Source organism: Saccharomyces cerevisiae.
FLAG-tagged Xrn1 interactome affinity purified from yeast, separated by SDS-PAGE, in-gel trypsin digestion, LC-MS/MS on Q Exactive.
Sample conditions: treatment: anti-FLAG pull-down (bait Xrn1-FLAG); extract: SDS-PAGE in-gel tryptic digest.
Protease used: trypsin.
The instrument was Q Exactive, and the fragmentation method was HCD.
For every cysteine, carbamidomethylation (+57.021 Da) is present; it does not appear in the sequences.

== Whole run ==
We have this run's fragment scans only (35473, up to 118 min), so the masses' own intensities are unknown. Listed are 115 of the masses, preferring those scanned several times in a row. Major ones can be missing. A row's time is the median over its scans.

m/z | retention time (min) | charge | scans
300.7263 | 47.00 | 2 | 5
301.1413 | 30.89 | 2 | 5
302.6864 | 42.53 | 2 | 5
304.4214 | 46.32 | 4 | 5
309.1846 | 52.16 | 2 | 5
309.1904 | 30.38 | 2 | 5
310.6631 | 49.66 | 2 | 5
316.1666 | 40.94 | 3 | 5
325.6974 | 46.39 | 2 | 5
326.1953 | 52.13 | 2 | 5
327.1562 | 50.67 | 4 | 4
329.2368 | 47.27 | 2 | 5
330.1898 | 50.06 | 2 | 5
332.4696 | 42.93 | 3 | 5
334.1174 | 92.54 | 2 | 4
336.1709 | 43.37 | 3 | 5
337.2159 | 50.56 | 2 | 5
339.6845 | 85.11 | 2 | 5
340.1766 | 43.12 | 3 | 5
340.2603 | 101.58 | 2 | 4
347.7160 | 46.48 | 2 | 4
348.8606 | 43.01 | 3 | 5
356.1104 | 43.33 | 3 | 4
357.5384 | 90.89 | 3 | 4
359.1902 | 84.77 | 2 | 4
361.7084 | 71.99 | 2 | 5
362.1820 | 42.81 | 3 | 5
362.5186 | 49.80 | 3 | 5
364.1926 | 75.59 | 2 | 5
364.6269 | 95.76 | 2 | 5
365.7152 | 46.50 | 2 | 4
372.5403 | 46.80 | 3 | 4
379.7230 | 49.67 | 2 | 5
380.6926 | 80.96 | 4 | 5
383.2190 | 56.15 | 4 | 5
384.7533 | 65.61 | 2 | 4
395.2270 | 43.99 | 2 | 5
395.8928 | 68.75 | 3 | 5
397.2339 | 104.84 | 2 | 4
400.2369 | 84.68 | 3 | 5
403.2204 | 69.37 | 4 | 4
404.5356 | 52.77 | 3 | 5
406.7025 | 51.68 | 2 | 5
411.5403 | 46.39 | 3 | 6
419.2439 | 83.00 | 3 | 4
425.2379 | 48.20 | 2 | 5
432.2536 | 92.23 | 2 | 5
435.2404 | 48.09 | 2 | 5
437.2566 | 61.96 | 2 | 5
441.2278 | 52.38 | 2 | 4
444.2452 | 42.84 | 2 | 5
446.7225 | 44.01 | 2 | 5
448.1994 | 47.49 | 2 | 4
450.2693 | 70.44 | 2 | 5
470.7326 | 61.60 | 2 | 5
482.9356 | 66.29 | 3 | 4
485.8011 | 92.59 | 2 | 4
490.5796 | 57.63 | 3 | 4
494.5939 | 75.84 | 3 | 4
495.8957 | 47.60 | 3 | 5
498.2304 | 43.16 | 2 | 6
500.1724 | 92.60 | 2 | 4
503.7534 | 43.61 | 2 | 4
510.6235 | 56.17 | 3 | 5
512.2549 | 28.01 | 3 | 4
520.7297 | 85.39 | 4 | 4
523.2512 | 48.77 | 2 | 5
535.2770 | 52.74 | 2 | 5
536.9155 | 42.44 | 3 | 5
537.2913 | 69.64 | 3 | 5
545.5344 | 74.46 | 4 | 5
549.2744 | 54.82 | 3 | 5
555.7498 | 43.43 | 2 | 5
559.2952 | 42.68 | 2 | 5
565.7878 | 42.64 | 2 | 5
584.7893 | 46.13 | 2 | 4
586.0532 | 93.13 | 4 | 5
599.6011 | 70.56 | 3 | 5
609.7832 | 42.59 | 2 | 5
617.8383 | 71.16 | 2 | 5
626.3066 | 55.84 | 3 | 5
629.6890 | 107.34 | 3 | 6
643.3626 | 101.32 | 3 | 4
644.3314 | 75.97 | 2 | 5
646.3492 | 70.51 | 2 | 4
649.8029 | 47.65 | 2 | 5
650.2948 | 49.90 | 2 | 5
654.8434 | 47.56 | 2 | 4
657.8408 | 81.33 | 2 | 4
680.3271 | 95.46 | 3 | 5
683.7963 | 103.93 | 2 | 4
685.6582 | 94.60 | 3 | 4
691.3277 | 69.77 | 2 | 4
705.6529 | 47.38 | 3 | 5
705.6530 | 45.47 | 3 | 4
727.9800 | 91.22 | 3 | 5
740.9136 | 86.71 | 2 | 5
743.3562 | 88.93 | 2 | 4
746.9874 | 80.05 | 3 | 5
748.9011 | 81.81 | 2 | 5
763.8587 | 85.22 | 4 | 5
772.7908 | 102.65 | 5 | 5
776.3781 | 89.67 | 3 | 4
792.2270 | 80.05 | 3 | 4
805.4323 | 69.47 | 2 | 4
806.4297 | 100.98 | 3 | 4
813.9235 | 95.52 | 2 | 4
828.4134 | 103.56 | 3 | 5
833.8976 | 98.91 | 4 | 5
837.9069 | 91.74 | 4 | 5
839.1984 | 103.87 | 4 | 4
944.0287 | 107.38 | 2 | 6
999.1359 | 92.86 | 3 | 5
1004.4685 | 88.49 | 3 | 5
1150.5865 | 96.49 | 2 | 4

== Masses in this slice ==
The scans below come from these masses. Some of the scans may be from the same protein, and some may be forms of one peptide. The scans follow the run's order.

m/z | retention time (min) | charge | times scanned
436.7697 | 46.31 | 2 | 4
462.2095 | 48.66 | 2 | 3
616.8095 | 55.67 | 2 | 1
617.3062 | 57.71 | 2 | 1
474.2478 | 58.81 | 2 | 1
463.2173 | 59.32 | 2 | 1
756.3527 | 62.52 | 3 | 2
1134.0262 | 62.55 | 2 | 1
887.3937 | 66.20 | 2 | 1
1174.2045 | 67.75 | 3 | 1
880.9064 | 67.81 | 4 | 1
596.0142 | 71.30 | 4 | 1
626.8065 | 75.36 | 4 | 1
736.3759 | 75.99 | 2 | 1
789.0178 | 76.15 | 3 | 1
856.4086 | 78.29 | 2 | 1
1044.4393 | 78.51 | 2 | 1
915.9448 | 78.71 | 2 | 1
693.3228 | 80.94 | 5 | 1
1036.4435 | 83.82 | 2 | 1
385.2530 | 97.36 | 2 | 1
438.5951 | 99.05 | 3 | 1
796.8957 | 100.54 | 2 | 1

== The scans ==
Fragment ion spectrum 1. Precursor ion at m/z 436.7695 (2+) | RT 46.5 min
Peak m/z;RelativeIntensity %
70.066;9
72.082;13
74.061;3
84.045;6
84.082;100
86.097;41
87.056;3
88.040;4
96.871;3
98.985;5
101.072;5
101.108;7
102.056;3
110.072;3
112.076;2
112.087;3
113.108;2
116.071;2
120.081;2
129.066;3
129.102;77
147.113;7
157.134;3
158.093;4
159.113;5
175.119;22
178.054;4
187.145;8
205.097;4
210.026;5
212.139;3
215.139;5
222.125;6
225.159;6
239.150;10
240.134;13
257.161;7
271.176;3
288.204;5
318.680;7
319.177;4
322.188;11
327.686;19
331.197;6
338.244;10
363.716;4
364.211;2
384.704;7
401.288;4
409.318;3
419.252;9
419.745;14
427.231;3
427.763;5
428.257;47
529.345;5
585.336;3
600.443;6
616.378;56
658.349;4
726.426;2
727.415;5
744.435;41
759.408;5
Putative peptide: KQSQILR, 99%
Protein: RNA polymerase-associated protein LEO1 (LEO1, P38439)
Interpreted peaks:
175.119 y1 +R
288.204 y2 +L
401.288 y3 +I
529.345 y4 +Q
616.378 y5 +S
744.435 y6 +Q
257.161 b2 +KQ
585.336 b5 +SQI
158.093 y1-17
271.176 y2-17
726.426 y6-18
727.415 y6-17
363.716 y6-18^2
364.211 y6-17^2
239.150 b2-18
240.134 b2-17
101.108 a1
427.763 prec-18^2
428.257 prec-17^2
84.045 Imm-Q-17
84.082 Imm-K-17
86.097 Imm-L/I
101.072 Imm-Q
112.087 Imm-R-17

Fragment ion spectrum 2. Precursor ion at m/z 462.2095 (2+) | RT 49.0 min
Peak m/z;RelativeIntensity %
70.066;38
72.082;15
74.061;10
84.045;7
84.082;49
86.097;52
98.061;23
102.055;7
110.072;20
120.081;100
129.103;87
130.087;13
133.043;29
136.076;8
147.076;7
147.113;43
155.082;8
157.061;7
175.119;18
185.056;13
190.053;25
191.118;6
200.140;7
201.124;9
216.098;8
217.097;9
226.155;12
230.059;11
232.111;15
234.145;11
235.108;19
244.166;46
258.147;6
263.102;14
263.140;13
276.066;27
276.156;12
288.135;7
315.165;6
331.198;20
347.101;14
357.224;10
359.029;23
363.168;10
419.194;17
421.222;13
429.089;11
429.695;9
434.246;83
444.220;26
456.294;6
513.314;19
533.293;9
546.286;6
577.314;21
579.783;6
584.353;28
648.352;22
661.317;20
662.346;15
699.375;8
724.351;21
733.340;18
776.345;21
Putative peptide: FDDTNPSK, 85%
Protein: Glutamate--tRNA ligase, cytoplasmic (GUS1, P46655)
Interpreted peaks:
147.113 y1 +K
234.145 y2 +S
331.198 y3 +P
546.286 y5 +TN
661.317 y6 +D
776.345 y7 +D
263.102 b2 +FD
129.103 y1-18
130.087 y1-17
235.108 a2
70.066 Imm-P
74.061 Imm-T
84.082 Imm-K-17
120.081 Imm-F

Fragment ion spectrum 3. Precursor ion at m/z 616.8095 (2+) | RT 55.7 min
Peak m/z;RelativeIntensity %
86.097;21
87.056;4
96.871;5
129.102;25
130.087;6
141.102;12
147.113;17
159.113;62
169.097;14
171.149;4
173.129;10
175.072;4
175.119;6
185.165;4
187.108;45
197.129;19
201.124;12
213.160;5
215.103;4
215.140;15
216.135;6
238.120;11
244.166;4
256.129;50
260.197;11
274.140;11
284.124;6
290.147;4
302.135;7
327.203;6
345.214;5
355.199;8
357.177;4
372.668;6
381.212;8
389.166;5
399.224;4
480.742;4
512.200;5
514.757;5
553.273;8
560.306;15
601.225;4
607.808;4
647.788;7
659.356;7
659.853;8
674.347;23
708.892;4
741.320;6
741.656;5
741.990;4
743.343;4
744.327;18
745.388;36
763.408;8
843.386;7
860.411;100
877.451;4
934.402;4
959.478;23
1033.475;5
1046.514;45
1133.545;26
Putative peptide: VSSVDANGNEIK, 99%
Protein: Transcription elongation factor SPT5 (SPT5, P27692)
Interpreted peaks:
147.113 y1 +K
260.197 y2 +I
560.306 y5 +GNE
674.347 y6 +N
745.388 y7 +A
860.411 y8 +D
959.478 y9 +V
1046.514 y10 +S
1133.545 y11 +S
187.108 b2 +VS
274.140 b3 +S
129.102 y1-18
130.087 y1-17
843.386 y8-17
514.757 y10-18^2
169.097 b2-18
256.129 b3-18
355.199 b4-18
159.113 a2
607.808 prec-18^2
175.072 int. SS
215.103 int. VD
284.124 int. SVD-18
302.135 int. SVD
357.177 int. NEI
389.166 int. SSVD
86.097 Imm-L/I
87.056 Imm-N

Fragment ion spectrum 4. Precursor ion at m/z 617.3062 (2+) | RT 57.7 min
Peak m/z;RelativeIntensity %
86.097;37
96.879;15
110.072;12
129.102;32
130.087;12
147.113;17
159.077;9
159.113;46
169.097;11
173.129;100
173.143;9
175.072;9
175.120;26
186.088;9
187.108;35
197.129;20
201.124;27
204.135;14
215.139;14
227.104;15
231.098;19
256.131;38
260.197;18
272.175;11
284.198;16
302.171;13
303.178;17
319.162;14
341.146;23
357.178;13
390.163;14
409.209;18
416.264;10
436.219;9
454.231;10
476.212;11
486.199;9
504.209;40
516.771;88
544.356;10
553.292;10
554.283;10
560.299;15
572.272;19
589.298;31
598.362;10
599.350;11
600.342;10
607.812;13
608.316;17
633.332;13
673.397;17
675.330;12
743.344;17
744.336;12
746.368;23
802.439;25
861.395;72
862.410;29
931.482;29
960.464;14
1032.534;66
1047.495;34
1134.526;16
Against scan 3, this peptide measures about 0.99 Da heavier. Shared peaks include that scan's b2, y1, y2 and y5. Moved by the same mass: that scan's y6 to 675.330, y7 to 746.368, y8 to 861.395, y9 to 960.464, y10 to 1047.495.
Putative peptide: VSSVDAN[Deamidated]GNEIK, 90%
Protein: Transcription elongation factor SPT5 (SPT5, P27692)
Interpreted peaks:
147.113 y1 +K
260.197 y2 +I
560.299 y5 +GNE
675.330 y6 +N[Deamidated]
746.368 y7 +A
861.395 y8 +D
960.464 y9 +V
1047.495 y10 +S
1134.526 y11 +S
187.108 b2 +VS
129.102 y1-18
130.087 y1-17
169.097 b2-18
256.131 b3-18
159.113 a2
357.178 int. NEI
86.097 Imm-L/I

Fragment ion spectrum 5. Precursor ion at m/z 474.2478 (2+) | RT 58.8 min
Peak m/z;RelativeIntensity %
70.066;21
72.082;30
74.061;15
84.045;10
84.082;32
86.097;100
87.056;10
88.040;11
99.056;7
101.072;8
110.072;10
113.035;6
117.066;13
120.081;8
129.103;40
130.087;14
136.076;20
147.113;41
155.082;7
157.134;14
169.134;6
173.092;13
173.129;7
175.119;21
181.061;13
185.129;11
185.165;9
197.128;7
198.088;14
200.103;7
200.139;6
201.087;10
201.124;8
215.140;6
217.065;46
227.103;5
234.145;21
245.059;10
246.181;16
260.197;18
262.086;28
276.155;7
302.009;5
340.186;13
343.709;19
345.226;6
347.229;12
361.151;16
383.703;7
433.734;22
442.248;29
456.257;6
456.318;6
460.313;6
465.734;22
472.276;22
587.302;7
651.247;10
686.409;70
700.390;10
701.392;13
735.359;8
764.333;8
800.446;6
Putative peptide: M[Oxidation]NPEIISK, 99%
Protein: Transcription elongation factor SPT5 (SPT5, P27692)
Interpreted peaks:
147.113 y1 +K
234.145 y2 +S
347.229 y3 +I
460.313 y4 +I
686.409 y6 +PE
343.709 y6^2
800.446 y7 +N
262.086 b2 +M[Oxidation]N
129.103 y1-18
130.087 y1-17
198.088 b2-64
245.059 b2-17
442.248 prec-64^2
465.734 prec-17^2
340.186 int. PEI
70.066 Imm-P
84.045 Imm-E-18
84.082 Imm-K-17
86.097 Imm-L/I
87.056 Imm-N

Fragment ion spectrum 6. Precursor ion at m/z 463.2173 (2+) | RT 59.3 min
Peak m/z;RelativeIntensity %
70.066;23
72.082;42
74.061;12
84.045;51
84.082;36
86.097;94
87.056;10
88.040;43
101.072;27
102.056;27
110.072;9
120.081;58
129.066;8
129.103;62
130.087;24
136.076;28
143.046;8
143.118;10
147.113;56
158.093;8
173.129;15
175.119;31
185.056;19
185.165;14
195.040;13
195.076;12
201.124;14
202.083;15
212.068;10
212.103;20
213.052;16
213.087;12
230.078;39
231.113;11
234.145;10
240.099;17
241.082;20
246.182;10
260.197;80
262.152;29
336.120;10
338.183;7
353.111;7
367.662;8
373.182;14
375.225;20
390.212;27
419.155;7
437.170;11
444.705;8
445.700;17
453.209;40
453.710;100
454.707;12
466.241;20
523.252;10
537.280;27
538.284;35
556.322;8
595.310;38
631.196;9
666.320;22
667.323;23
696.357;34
Putative peptide: DNTGYDLK, 99%
Protein: D-2-hydroxyglutarate--pyruvate transhydrogenase DLD3 (DLD3, P39976) (or a close relative)
Interpreted peaks:
147.113 y1 +K
260.197 y2 +L
375.225 y3 +D
538.284 y4 +Y
595.310 y5 +G
696.357 y6 +T
230.078 b2 +DN
129.103 y1-18
130.087 y1-17
212.068 b2-18
213.052 b2-17
88.040 a1
202.083 a2
454.707 prec-17^2
336.120 int. GYD
437.170 int. TGYD
74.061 Imm-T
84.082 Imm-K-17
86.097 Imm-L/I
87.056 Imm-N
136.076 Imm-Y

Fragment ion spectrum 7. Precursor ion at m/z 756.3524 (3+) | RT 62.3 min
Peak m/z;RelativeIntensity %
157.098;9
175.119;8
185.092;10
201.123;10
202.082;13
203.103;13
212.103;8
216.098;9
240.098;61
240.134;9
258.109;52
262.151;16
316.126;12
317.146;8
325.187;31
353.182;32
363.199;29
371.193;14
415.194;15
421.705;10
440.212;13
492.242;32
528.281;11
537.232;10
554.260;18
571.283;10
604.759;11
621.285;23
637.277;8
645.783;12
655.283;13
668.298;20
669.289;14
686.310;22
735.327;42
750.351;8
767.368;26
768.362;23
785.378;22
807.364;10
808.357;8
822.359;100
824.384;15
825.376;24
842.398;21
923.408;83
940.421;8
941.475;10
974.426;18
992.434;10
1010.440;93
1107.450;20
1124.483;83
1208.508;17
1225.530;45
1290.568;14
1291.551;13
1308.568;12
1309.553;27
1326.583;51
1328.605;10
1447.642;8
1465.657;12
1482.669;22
Putative peptide: EQISNNVGVTTNSTSNEETSR, 99%
Protein: RNA polymerase-associated protein LEO1 (LEO1, P38439)
Interpreted peaks:
175.119 y1 +R
262.151 y2 +S
363.199 y3 +T
492.242 y4 +E
621.285 y5 +E
735.327 y6 +N
822.359 y7 +S
923.408 y8 +T
1010.440 y9 +S
1124.483 y10 +N
1225.530 y11 +T
1326.583 y12 +T
1482.669 y14 +GV
258.109 b2 +EQ
371.193 b3 +I
686.310 b6 +SNN
785.378 b7 +V
842.398 b8 +G
941.475 b9 +V
992.434 y9-18
1107.450 y10-17
1208.508 y11-17
604.759 y11-17^2
1308.568 y12-18
1309.553 y12-17
655.283 y12-17^2
940.421 y18-17^2
240.098 b2-18
353.182 b3-18
440.212 b4-18
554.260 b5-18
668.298 b6-18
669.289 b6-17
767.368 b7-18
824.384 b8-18
825.376 b8-17
750.351 prec-18^3
157.098 int. VG
185.092 int. TT-18
201.123 int. IS
202.082 int. SN
203.103 int. TT
216.098 int. TN
316.126 int. SNN
317.146 int. TTN
415.194 int. SNNV

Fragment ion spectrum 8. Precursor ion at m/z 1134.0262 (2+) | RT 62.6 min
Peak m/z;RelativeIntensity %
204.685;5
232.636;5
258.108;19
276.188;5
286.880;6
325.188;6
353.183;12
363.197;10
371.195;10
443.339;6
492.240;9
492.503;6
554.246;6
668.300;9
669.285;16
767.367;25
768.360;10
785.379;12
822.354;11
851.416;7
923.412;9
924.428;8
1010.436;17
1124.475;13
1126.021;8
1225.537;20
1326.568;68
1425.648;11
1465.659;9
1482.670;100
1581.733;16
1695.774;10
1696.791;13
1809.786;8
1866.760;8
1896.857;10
Same neutral mass as scan 7, at another charge and at about the same time. The peaks in common include that scan's y4, y7, y8, y9, y10, y11, y12 and y14.
Putative peptide: EQISNNVGVTTNSTSNEETSR, 99%
Protein: RNA polymerase-associated protein LEO1 (LEO1, P38439)
Interpreted peaks:
363.197 y3 +TSR
492.240 y4 +E
822.354 y7 +SNE
923.412 y8 +T
1010.436 y9 +S
1124.475 y10 +N
1225.537 y11 +T
1326.568 y12 +T
1425.648 y13 +V
1482.670 y14 +G
1581.733 y15 +V
1695.774 y16 +N
1809.786 y17 +N
1896.857 y18 +S
258.108 b2 +EQ
371.195 b3 +I
785.379 b7
1465.659 y14-17
353.183 b3-18
554.246 b5-18
668.300 b6-18
669.285 b6-17
767.367 b7-18
768.360 b7-17
924.428 b9-17
1696.791 y16 isotope

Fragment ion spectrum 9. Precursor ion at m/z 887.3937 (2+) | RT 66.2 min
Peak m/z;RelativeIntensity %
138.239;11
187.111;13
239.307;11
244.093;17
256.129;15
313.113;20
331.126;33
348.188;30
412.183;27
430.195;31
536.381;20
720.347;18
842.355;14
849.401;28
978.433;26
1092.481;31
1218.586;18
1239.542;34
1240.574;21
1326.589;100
Putative peptide: SSSSVSFNEEGSVESNK, 90%
Protein: Uncharacterized RNA-binding protein YGR250C (YGR250C, P53316)
Interpreted peaks:
348.188 y3 +SNK
720.347 y7
849.401 y8 +E
978.433 y9 +E
1092.481 y10 +N
1239.542 y11 +F
1326.589 y12 +S
244.093 b3-18
331.126 b4-18
430.195 b5-18

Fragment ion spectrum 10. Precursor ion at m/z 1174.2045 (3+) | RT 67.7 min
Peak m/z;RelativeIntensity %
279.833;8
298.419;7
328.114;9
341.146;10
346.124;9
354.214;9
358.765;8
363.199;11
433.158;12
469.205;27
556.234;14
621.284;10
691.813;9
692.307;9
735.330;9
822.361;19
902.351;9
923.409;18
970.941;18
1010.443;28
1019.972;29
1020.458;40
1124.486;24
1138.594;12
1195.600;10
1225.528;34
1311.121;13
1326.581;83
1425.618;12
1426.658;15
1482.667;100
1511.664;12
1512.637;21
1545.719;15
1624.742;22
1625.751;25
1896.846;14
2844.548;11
Against scan 8, this peptide measures about 1253.55 Da heavier. The peaks in common include that scan's y7, y8, y9, y10, y11, y12, y14 and y18. Moved by the same mass: scan 8's b2 to 1511.664 (b13 here), b3 to 1624.742 (b14 here).
Putative peptide: [Acetyl]-SSESPQDQPQKEQISNNVGVTTNSTSNEETSR, 99%
Protein: RNA polymerase-associated protein LEO1 (LEO1, P38439)
Interpreted peaks:
363.199 y3 +TSR
621.284 y5 +EE
735.330 y6 +N
822.361 y7 +S
923.409 y8 +T
1010.443 y9 +S
1124.486 y10 +N
1225.528 y11 +T
1326.581 y12 +T
1482.667 y14 +GV
1896.846 y18
346.124 b3 +[Acetyl]-SSE
433.158 b4 +S
692.307 b12^2
1511.664 b13 +Q
1624.742 b14 +I
1019.972 b18^2
328.114 b3-18
341.146 int. PQD
354.214 int. PQK
469.205 int. PQDQ
1625.751 b14 isotope

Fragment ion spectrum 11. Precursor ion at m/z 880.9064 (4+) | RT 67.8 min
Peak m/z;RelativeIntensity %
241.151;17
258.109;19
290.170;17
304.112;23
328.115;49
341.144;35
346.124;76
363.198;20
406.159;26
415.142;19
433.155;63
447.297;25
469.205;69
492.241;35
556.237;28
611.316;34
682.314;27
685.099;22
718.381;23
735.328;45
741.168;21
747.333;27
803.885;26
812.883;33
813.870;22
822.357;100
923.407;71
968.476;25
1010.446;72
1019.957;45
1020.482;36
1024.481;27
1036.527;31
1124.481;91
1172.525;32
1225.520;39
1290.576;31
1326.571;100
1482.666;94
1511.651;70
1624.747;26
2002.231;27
Same neutral mass as scan 10, in a different charge state and at about the same time. Recurring here: scan 10's y6, y7, y8, y9, y10, y11, y12 and y14.
Putative peptide: [Acetyl]-SSESPQDQPQKEQISNNVGVTTNSTSNEETSR, 90%
Protein: RNA polymerase-associated protein LEO1 (LEO1, P38439)
Interpreted peaks:
363.198 y3 +TSR
492.241 y4 +E
735.328 y6 +NE
822.357 y7 +S
923.407 y8 +T
1010.446 y9 +S
1124.481 y10 +N
1225.520 y11 +T
1326.571 y12 +T
1482.666 y14 +GV
346.124 b3 +[Acetyl]-SSE
433.155 b4 +S
1511.651 b13
1624.747 b14 +I
812.883 b14^2
1019.957 b18^2
328.115 b3-18
415.142 b4-18
747.333 b13-18^2
258.109 int. EQ
304.112 int. SES
341.144 int. PQD
469.205 int. PQDQ
611.316 int. PQKEQ

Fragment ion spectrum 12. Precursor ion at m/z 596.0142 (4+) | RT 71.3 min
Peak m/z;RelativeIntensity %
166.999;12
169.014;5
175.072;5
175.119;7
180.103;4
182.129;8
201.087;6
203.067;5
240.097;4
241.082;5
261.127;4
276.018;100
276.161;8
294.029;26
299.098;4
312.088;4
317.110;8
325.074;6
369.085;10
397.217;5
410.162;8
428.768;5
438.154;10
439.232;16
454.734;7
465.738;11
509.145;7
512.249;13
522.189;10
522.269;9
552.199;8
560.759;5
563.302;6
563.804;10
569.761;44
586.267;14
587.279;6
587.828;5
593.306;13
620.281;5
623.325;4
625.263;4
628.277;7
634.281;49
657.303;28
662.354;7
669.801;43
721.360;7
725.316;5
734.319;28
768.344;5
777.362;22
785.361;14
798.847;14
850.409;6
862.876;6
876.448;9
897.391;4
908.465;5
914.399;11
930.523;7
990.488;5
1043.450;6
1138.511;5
Putative peptide: HRESLGLDDDEAEEQAM[Oxidation]YTR, 99%
Protein: RNA polymerase-associated protein LEO1 (LEO1, P38439)
Interpreted peaks:
175.119 y1 +R
276.161 y2 +T
439.232 y3 +Y
586.267 y4 +M[Oxidation]
657.303 y5 +A
785.361 y6 +Q
914.399 y7 +E
1043.450 y8 +E
623.325 b5
397.217 b7^2 +GL
908.465 b8 +D
454.734 b8^2
512.249 b9^2 +D
1138.511 b10 +D
569.761 b10^2
634.281 b11^2 +E
669.801 b12^2 +A
734.319 b13^2 +E
798.847 b14^2 +E
862.876 b15^2 +Q
522.269 y4-64
593.306 y5-64
721.360 y6-64
768.344 y6-17
850.409 y7-64
897.391 y7-17
560.759 b10-18^2
725.316 b13-18^2
201.087 int. EA
Probably co-isolated: DSNVDCIIEK, 2+, precursor 596.78. Ions: b2 203.067, b3 317.110, y5 662.354, y7 876.448, y8 990.488

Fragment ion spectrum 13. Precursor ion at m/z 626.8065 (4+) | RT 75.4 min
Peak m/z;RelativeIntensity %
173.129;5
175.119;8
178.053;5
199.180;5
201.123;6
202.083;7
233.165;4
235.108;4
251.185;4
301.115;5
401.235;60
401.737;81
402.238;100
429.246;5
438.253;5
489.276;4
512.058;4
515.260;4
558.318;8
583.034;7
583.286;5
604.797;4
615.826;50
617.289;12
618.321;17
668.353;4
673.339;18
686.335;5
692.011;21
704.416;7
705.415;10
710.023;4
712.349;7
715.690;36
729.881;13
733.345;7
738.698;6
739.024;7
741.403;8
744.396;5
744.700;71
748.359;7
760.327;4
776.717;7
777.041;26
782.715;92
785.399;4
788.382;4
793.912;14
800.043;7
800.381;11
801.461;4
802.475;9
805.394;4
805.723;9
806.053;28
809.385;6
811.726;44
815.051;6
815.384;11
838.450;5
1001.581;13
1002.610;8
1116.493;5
Putative peptide: ASNSASREDQLDDRLIDENTVR, 99%
Protein: RNA polymerase-associated protein LEO1 (LEO1, P38439)
Interpreted peaks:
175.119 y1 +R
489.276 y4 +NTV
618.321 y5 +E
733.345 y6 +D
558.318 y9^2 +RLI
615.826 y10^2 +D
673.339 y11^2 +D
729.881 y12^2 +L
793.912 y13^2 +Q
692.011 y17^3
715.690 y18^3 +A
744.700 y19^3 +S
782.715 y20^3 +N
811.726 y21^3 +S
785.399 y13-17^2
173.129 int. TV-28
201.123 int. TV
202.083 int. SN

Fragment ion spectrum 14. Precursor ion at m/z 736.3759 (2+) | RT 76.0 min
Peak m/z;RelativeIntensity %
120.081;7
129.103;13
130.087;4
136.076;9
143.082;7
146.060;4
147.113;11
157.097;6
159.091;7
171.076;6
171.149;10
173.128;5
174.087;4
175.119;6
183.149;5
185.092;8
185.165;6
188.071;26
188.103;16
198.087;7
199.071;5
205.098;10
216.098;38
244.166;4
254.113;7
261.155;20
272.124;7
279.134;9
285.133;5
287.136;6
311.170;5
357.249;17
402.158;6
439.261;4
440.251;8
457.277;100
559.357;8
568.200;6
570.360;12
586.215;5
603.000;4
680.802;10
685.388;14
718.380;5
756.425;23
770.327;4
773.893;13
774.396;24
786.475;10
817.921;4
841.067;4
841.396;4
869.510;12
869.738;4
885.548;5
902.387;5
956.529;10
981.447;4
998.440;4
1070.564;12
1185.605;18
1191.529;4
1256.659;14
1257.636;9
Putative peptide: NTADNSLADIPVNK, 99%
Protein: Serine/threonine-protein kinase KIN4 (KIN4, Q01919)
Interpreted peaks:
147.113 y1 +K
261.155 y2 +N
457.277 y4 +PV
570.360 y5 +I
685.388 y6 +D
756.425 y7 +A
869.510 y8 +L
1185.605 y11 +DNS
1256.659 y12 +A
216.098 b2 +NT
287.136 b3 +A
402.158 b4 +D
902.387 b9
129.103 y1-18
130.087 y1-17
440.251 y4-17
198.087 b2-18
199.071 b2-17
586.215 b6-17
770.327 b8-17
998.440 b10-17
188.103 a2
311.170 int. PVN

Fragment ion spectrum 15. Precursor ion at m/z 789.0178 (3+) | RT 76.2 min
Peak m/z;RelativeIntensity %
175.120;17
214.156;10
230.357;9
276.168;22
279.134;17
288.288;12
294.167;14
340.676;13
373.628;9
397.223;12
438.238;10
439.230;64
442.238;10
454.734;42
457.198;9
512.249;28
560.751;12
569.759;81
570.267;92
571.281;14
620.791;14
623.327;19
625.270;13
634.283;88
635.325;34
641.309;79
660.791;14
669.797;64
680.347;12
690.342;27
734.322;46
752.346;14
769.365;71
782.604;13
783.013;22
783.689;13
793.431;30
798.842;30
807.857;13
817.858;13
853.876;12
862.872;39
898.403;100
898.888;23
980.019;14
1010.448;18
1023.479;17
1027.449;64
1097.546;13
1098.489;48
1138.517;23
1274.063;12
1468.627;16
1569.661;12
Against scan 12, the neutral mass is about 16.00 Da lighter. Recurring here: that scan's b11^2, b12^2, b13^2, b14^2, b15^2, y1, y2 and y3. Shifted by that mass: scan 12's y4 to 570.267, y5 to 641.309, y6 to 769.365, y7 to 898.403, y8 to 1027.449.
Putative peptide: HRESLGLDDDEAEEQAMYTR, 99%
Protein: RNA polymerase-associated protein LEO1 (LEO1, P38439)
Interpreted peaks:
175.120 y1 +R
276.168 y2 +T
439.230 y3 +Y
570.267 y4 +M
641.309 y5 +A
769.365 y6 +Q
898.403 y7 +E
1027.449 y8 +E
1098.489 y9 +A
294.167 b2 +HR
623.327 b5 +ESL
680.347 b6 +G
340.676 b6^2
793.431 b7 +L
397.223 b7^2
454.734 b8^2 +D
1023.479 b9 +D
512.249 b9^2
1138.517 b10 +D
569.759 b10^2
634.283 b11^2 +E
669.797 b12^2 +A
734.322 b13^2 +E
798.842 b14^2 +E
862.872 b15^2 +Q
752.346 y6-17
560.751 b10-18^2
625.270 b11-18^2
660.791 b12-18^2
853.876 b15-18^2
783.013 prec-18^3

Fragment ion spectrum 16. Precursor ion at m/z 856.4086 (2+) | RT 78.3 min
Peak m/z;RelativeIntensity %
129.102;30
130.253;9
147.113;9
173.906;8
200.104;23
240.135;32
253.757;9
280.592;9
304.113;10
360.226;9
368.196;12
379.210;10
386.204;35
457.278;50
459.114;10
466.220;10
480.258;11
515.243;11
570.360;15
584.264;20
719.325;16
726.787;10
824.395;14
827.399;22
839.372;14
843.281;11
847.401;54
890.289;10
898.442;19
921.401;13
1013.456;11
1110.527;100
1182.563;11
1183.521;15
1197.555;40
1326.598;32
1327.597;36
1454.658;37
Putative peptide: EKQESPDAAFETGFR, 90%
Protein: RNA polymerase-associated protein LEO1 (LEO1, P38439)
Interpreted peaks:
379.210 y3 +GFR
480.258 y4 +T
827.399 y7 +AFE
898.442 y8 +A
1110.527 y10 +PD
1197.555 y11 +S
1326.598 y12 +E
1454.658 y13 +Q
386.204 b3 +EKQ
515.243 b4 +E
719.325 y13-17^2
240.135 b2-18
368.196 b3-18
584.264 b5-18
847.401 prec-18^2
1327.597 y12 isotope

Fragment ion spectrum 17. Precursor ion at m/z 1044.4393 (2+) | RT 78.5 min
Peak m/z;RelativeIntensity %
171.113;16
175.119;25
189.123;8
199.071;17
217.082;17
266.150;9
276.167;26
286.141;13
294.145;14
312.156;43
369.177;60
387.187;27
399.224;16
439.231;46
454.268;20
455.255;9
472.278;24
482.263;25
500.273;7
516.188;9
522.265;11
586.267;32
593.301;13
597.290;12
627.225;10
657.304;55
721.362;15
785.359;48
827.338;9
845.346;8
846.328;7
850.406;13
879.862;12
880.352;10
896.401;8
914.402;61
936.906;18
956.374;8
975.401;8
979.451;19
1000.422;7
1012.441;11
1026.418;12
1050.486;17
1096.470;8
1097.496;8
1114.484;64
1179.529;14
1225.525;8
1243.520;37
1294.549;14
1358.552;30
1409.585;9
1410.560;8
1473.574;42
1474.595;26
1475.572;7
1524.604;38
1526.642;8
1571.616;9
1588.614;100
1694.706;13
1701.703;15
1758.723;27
Relative to scan 12, the neutral mass is about 293.16 Da lighter. Shared peaks include scan 12's y1, y2, y3, y4, y5, y6 and y7. Shifted by that mass: scan 12's b10 to 845.346 (b8 here).
Putative peptide: ESLGLDDDEAEEQAM[Oxidation]YTR, 99%
Protein: RNA polymerase-associated protein LEO1 (LEO1, P38439)
Interpreted peaks:
175.119 y1 +R
276.167 y2 +T
439.231 y3 +Y
586.267 y4 +M[Oxidation]
657.304 y5 +A
785.359 y6 +Q
914.402 y7 +E
1114.484 y9 +AE
1243.520 y10 +E
1358.552 y11 +D
1473.574 y12 +D
1588.614 y13 +D
1701.703 y14 +L
1758.723 y15 +G
879.862 y15^2
217.082 b2 +ES
387.187 b4 +LG
500.273 b5 +L
845.346 b8 +DDD
522.265 y4-64
593.301 y5-64
721.362 y6-64
850.406 y7-64
896.401 y7-18
979.451 y8-64
1026.418 y8-17
1050.486 y9-64
1096.470 y9-18
1179.529 y10-64
1225.525 y10-18
1294.549 y11-64
1409.585 y12-64
1524.604 y13-64
1694.706 y15-64
199.071 b2-18
312.156 b3-18
369.177 b4-18
482.263 b5-18
597.290 b6-18
827.338 b8-18
956.374 b9-18
472.278 a5
1012.441 prec-64^2
171.113 int. LG
286.141 int. GLD
399.224 int. LGLD

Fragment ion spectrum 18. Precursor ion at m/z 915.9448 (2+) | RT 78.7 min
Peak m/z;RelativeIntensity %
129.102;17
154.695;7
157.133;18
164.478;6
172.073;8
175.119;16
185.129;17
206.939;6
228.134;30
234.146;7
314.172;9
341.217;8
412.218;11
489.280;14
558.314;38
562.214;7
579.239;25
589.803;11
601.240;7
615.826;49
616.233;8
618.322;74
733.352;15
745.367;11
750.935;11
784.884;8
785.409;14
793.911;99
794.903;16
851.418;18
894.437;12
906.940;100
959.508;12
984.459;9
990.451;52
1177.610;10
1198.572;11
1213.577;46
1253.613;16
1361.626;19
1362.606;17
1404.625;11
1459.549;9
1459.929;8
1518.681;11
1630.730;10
Relative to scan 13, the neutral mass is about 673.32 Da lighter. Recurring here: that scan's y1, y4, y5, y6, y9^2, y10^2 and y13^2.
Putative peptide: EDQLDDRLIDENTVR, 99%
Protein: RNA polymerase-associated protein LEO1 (LEO1, P38439)
Interpreted peaks:
175.119 y1 +R
489.280 y4 +NTV
618.322 y5 +E
733.352 y6 +D
959.508 y8 +LI
558.314 y9^2 +R
615.826 y10^2 +D
793.911 y13^2 +QLD
851.418 y14^2 +D
601.240 b5
1213.577 b10
785.409 y13-17^2
906.940 prec-18^2

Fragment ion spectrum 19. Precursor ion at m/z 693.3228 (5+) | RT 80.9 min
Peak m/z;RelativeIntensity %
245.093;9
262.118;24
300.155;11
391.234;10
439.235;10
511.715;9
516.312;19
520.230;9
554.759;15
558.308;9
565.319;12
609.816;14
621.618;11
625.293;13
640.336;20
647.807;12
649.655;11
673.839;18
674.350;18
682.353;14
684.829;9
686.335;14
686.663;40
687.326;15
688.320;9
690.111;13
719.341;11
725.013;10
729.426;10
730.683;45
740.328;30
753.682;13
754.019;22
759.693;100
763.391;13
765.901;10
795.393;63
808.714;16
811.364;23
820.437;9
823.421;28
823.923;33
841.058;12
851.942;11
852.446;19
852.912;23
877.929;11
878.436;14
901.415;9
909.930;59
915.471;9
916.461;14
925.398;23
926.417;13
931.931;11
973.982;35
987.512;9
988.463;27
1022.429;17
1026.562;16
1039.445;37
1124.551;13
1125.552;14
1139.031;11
Putative peptide: KFYGEDANNFSDQDETTHTFKEENVELVR, 99%
Protein: RNA polymerase-associated protein LEO1 (LEO1, P38439)
Interpreted peaks:
516.312 y4
729.426 y6 +NV
987.512 y8 +EE
558.308 y9^2 +K
682.353 y11^2 +TF
851.942 y14^2 +TTH
916.461 y15^2 +E
973.982 y16^2 +D
649.655 y16^3
730.683 y18^3 +DQ
1139.031 y19^2 +S
759.693 y19^3
808.714 y20^3 +F
439.235 b3 +KFY
625.293 b5 +GE
740.328 b6 +D
811.364 b7 +A
925.398 b8 +N
1039.445 b9 +N
520.230 b9^2
1022.429 b9-17
511.715 b9-17^2
262.118 int. NF
852.446 y14^2 isotope

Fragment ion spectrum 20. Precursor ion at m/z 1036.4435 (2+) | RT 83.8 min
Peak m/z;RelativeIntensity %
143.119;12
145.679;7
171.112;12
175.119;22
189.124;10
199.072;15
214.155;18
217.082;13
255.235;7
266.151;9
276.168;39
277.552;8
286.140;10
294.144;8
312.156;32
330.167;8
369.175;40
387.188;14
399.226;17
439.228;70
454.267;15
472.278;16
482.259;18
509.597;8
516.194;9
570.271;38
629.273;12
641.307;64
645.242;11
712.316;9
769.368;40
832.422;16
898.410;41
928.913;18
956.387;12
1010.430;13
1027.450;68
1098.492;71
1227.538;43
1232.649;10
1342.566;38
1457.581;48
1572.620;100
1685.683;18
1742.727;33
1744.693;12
Relative to scan 17, this peptide measures about 15.99 Da lighter. Shared peaks include that scan's b2, b4, y1, y2 and y3. Moved by the same mass: scan 17's y4 to 570.271, y5 to 641.307, y6 to 769.368, y7 to 898.410, y9 to 1098.492.
Putative peptide: ESLGLDDDEAEEQAMYTR, 99%
Protein: RNA polymerase-associated protein LEO1 (LEO1, P38439)
Interpreted peaks:
175.119 y1 +R
276.168 y2 +T
439.228 y3 +Y
570.271 y4 +M
641.307 y5 +A
769.368 y6 +Q
898.410 y7 +E
1027.450 y8 +E
1098.492 y9 +A
1227.538 y10 +E
1342.566 y11 +D
1457.581 y12 +D
1572.620 y13 +D
1685.683 y14 +L
1742.727 y15 +G
217.082 b2 +ES
330.167 b3 +L
387.188 b4 +G
1010.430 y8-17
199.072 b2-18
312.156 b3-18
369.175 b4-18
482.259 b5-18
712.316 b7-18
956.387 b9-18
143.119 int. LG-28
171.112 int. LG
286.140 int. GLD
399.226 int. LGLD

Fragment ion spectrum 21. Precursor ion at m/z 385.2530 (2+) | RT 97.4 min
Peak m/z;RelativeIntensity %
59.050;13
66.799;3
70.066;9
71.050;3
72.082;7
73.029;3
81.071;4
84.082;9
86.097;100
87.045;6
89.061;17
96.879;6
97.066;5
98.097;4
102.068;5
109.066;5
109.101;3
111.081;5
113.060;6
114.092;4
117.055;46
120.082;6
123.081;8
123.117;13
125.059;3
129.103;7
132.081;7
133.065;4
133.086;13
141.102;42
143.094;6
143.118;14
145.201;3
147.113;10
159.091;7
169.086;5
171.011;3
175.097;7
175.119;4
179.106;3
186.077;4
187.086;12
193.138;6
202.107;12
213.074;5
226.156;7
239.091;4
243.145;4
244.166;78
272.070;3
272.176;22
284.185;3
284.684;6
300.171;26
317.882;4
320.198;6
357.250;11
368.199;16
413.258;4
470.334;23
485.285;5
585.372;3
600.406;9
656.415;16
Putative peptide: not identified

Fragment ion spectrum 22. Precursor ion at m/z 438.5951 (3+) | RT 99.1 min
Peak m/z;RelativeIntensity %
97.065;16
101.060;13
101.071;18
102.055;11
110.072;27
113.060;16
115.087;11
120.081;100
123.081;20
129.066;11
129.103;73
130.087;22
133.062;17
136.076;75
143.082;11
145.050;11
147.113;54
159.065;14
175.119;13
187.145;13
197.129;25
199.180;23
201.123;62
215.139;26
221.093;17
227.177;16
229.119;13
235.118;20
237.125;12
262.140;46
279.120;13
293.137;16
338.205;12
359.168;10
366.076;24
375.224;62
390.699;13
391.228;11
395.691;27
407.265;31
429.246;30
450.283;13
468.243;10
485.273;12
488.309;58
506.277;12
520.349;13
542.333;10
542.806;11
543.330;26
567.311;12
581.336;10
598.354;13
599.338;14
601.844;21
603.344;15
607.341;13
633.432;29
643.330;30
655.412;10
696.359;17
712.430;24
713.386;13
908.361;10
Putative peptide: DLKLENILLDK, 50% or DLKLENLLLDK, 50%
The I/L forms fit the peaks equally well.
Protein: Serine/threonine-protein kinase KIN4 (KIN4, Q01919) (or a close relative)
Interpreted peaks for the leading candidate:
147.113 y1 +K
262.140 y2 +D
375.224 y3 +L
488.309 y4 +L
543.330 y9^2
229.119 b2 +DL
599.338 b5 +KLE
713.386 b6 +N
129.103 y1-18
130.087 y1-17
581.336 b5-18
696.359 b6-17
201.123 a2
485.273 int. KLEN
102.055 Imm-E

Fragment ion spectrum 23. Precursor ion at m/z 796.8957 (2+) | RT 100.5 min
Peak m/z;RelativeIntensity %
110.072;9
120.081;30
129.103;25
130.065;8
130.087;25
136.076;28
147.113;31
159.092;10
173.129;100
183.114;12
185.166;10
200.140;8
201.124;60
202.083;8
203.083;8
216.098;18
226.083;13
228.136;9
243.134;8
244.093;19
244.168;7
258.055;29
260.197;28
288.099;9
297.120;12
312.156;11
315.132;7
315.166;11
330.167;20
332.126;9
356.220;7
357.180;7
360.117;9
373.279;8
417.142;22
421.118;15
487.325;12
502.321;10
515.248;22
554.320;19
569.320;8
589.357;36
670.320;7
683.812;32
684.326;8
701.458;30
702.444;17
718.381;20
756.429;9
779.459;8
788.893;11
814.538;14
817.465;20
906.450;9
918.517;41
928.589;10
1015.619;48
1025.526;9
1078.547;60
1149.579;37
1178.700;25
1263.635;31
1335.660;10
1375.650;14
Putative peptide: SLENACTDISELLK, 99%
Protein: Uncharacterized RNA-binding protein YGR250C (YGR250C, P53316)
Interpreted peaks:
147.113 y1 +K
260.197 y2 +L
373.279 y3 +L
502.321 y4 +E
589.357 y5 +S
702.444 y6 +I
817.465 y7 +D
918.517 y8 +T
1078.547 y9 +C
1149.579 y10 +A
1263.635 y11 +N
201.124 b2 +SL
330.167 b3 +E
515.248 b5 +NA
129.103 y1-18
130.087 y1-17
1375.650 y12-17
183.114 b2-18
312.156 b3-18
173.129 a2
216.098 int. EN-28
226.083 int. EN-18
243.134 int. LE
244.093 int. EN
297.120 int. ENA-18
315.132 int. ENA
356.220 int. ELL
357.180 int. LEN

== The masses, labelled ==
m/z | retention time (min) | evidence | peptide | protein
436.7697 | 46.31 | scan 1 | KQSQILR | LEO1
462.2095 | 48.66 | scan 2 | FDDTNPSK | GUS1
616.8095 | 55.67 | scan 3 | VSSVDANGNEIK | SPT5
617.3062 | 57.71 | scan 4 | VSSVDAN[Deamidated]GNEIK | SPT5
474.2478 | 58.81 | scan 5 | M[Oxidation]NPEIISK | SPT5
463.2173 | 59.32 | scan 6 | DNTGYDLK | DLD3 (or a close relative)
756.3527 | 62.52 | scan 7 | EQISNNVGVTTNSTSNEETSR | LEO1
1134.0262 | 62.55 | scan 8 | EQISNNVGVTTNSTSNEETSR | LEO1
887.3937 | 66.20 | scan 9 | SSSSVSFNEEGSVESNK | YGR250C
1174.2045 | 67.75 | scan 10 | [Acetyl]-SSESPQDQPQKEQISNNVGVTTNSTSNEETSR | LEO1
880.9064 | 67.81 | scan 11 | [Acetyl]-SSESPQDQPQKEQISNNVGVTTNSTSNEETSR | LEO1
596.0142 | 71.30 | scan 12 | HRESLGLDDDEAEEQAM[Oxidation]YTR | LEO1
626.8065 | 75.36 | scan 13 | ASNSASREDQLDDRLIDENTVR | LEO1
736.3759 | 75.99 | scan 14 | NTADNSLADIPVNK | KIN4
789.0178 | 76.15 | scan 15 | HRESLGLDDDEAEEQAMYTR | LEO1
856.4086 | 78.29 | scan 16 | EKQESPDAAFETGFR | LEO1
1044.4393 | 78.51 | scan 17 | ESLGLDDDEAEEQAM[Oxidation]YTR | LEO1
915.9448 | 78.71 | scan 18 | EDQLDDRLIDENTVR | LEO1
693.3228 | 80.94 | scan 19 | KFYGEDANNFSDQDETTHTFKEENVELVR | LEO1
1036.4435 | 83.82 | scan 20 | ESLGLDDDEAEEQAMYTR | LEO1
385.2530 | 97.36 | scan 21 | not assigned | -
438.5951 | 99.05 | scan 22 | DLKLENILLDK (I or L uncertain) | KIN4 (or a close relative)
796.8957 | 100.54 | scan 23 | SLENACTDISELLK | YGR250C

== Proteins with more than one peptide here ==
- Scans 1, 7, 8, 10, 11, 12, 13, 15, 16, 17, 18, 19 and 20: 9 peptides of RNA polymerase-associated protein LEO1 (LEO1, P38439). These scans cover residues 2-33, 102-150, 197-218, 337-343 and 354-368 of its 464 residues.
- Scans 3, 4 and 5: 2 peptides of Transcription elongation factor SPT5 (SPT5, P27692). These scans cover residues 695-706 and 771-778 of its 1063 residues.
- Scans 9 and 23: 2 peptides of Uncharacterized RNA-binding protein YGR250C (YGR250C, P53316). These scans cover residues 158-171 and 349-365 of its 781 residues.
- Scans 14 and 22: 2 peptides of Serine/threonine-protein kinase KIN4 (KIN4, Q01919). These scans cover residues 175-185 and 516-529 of its 800 residues. 1 of the peptides could also come from a close relative.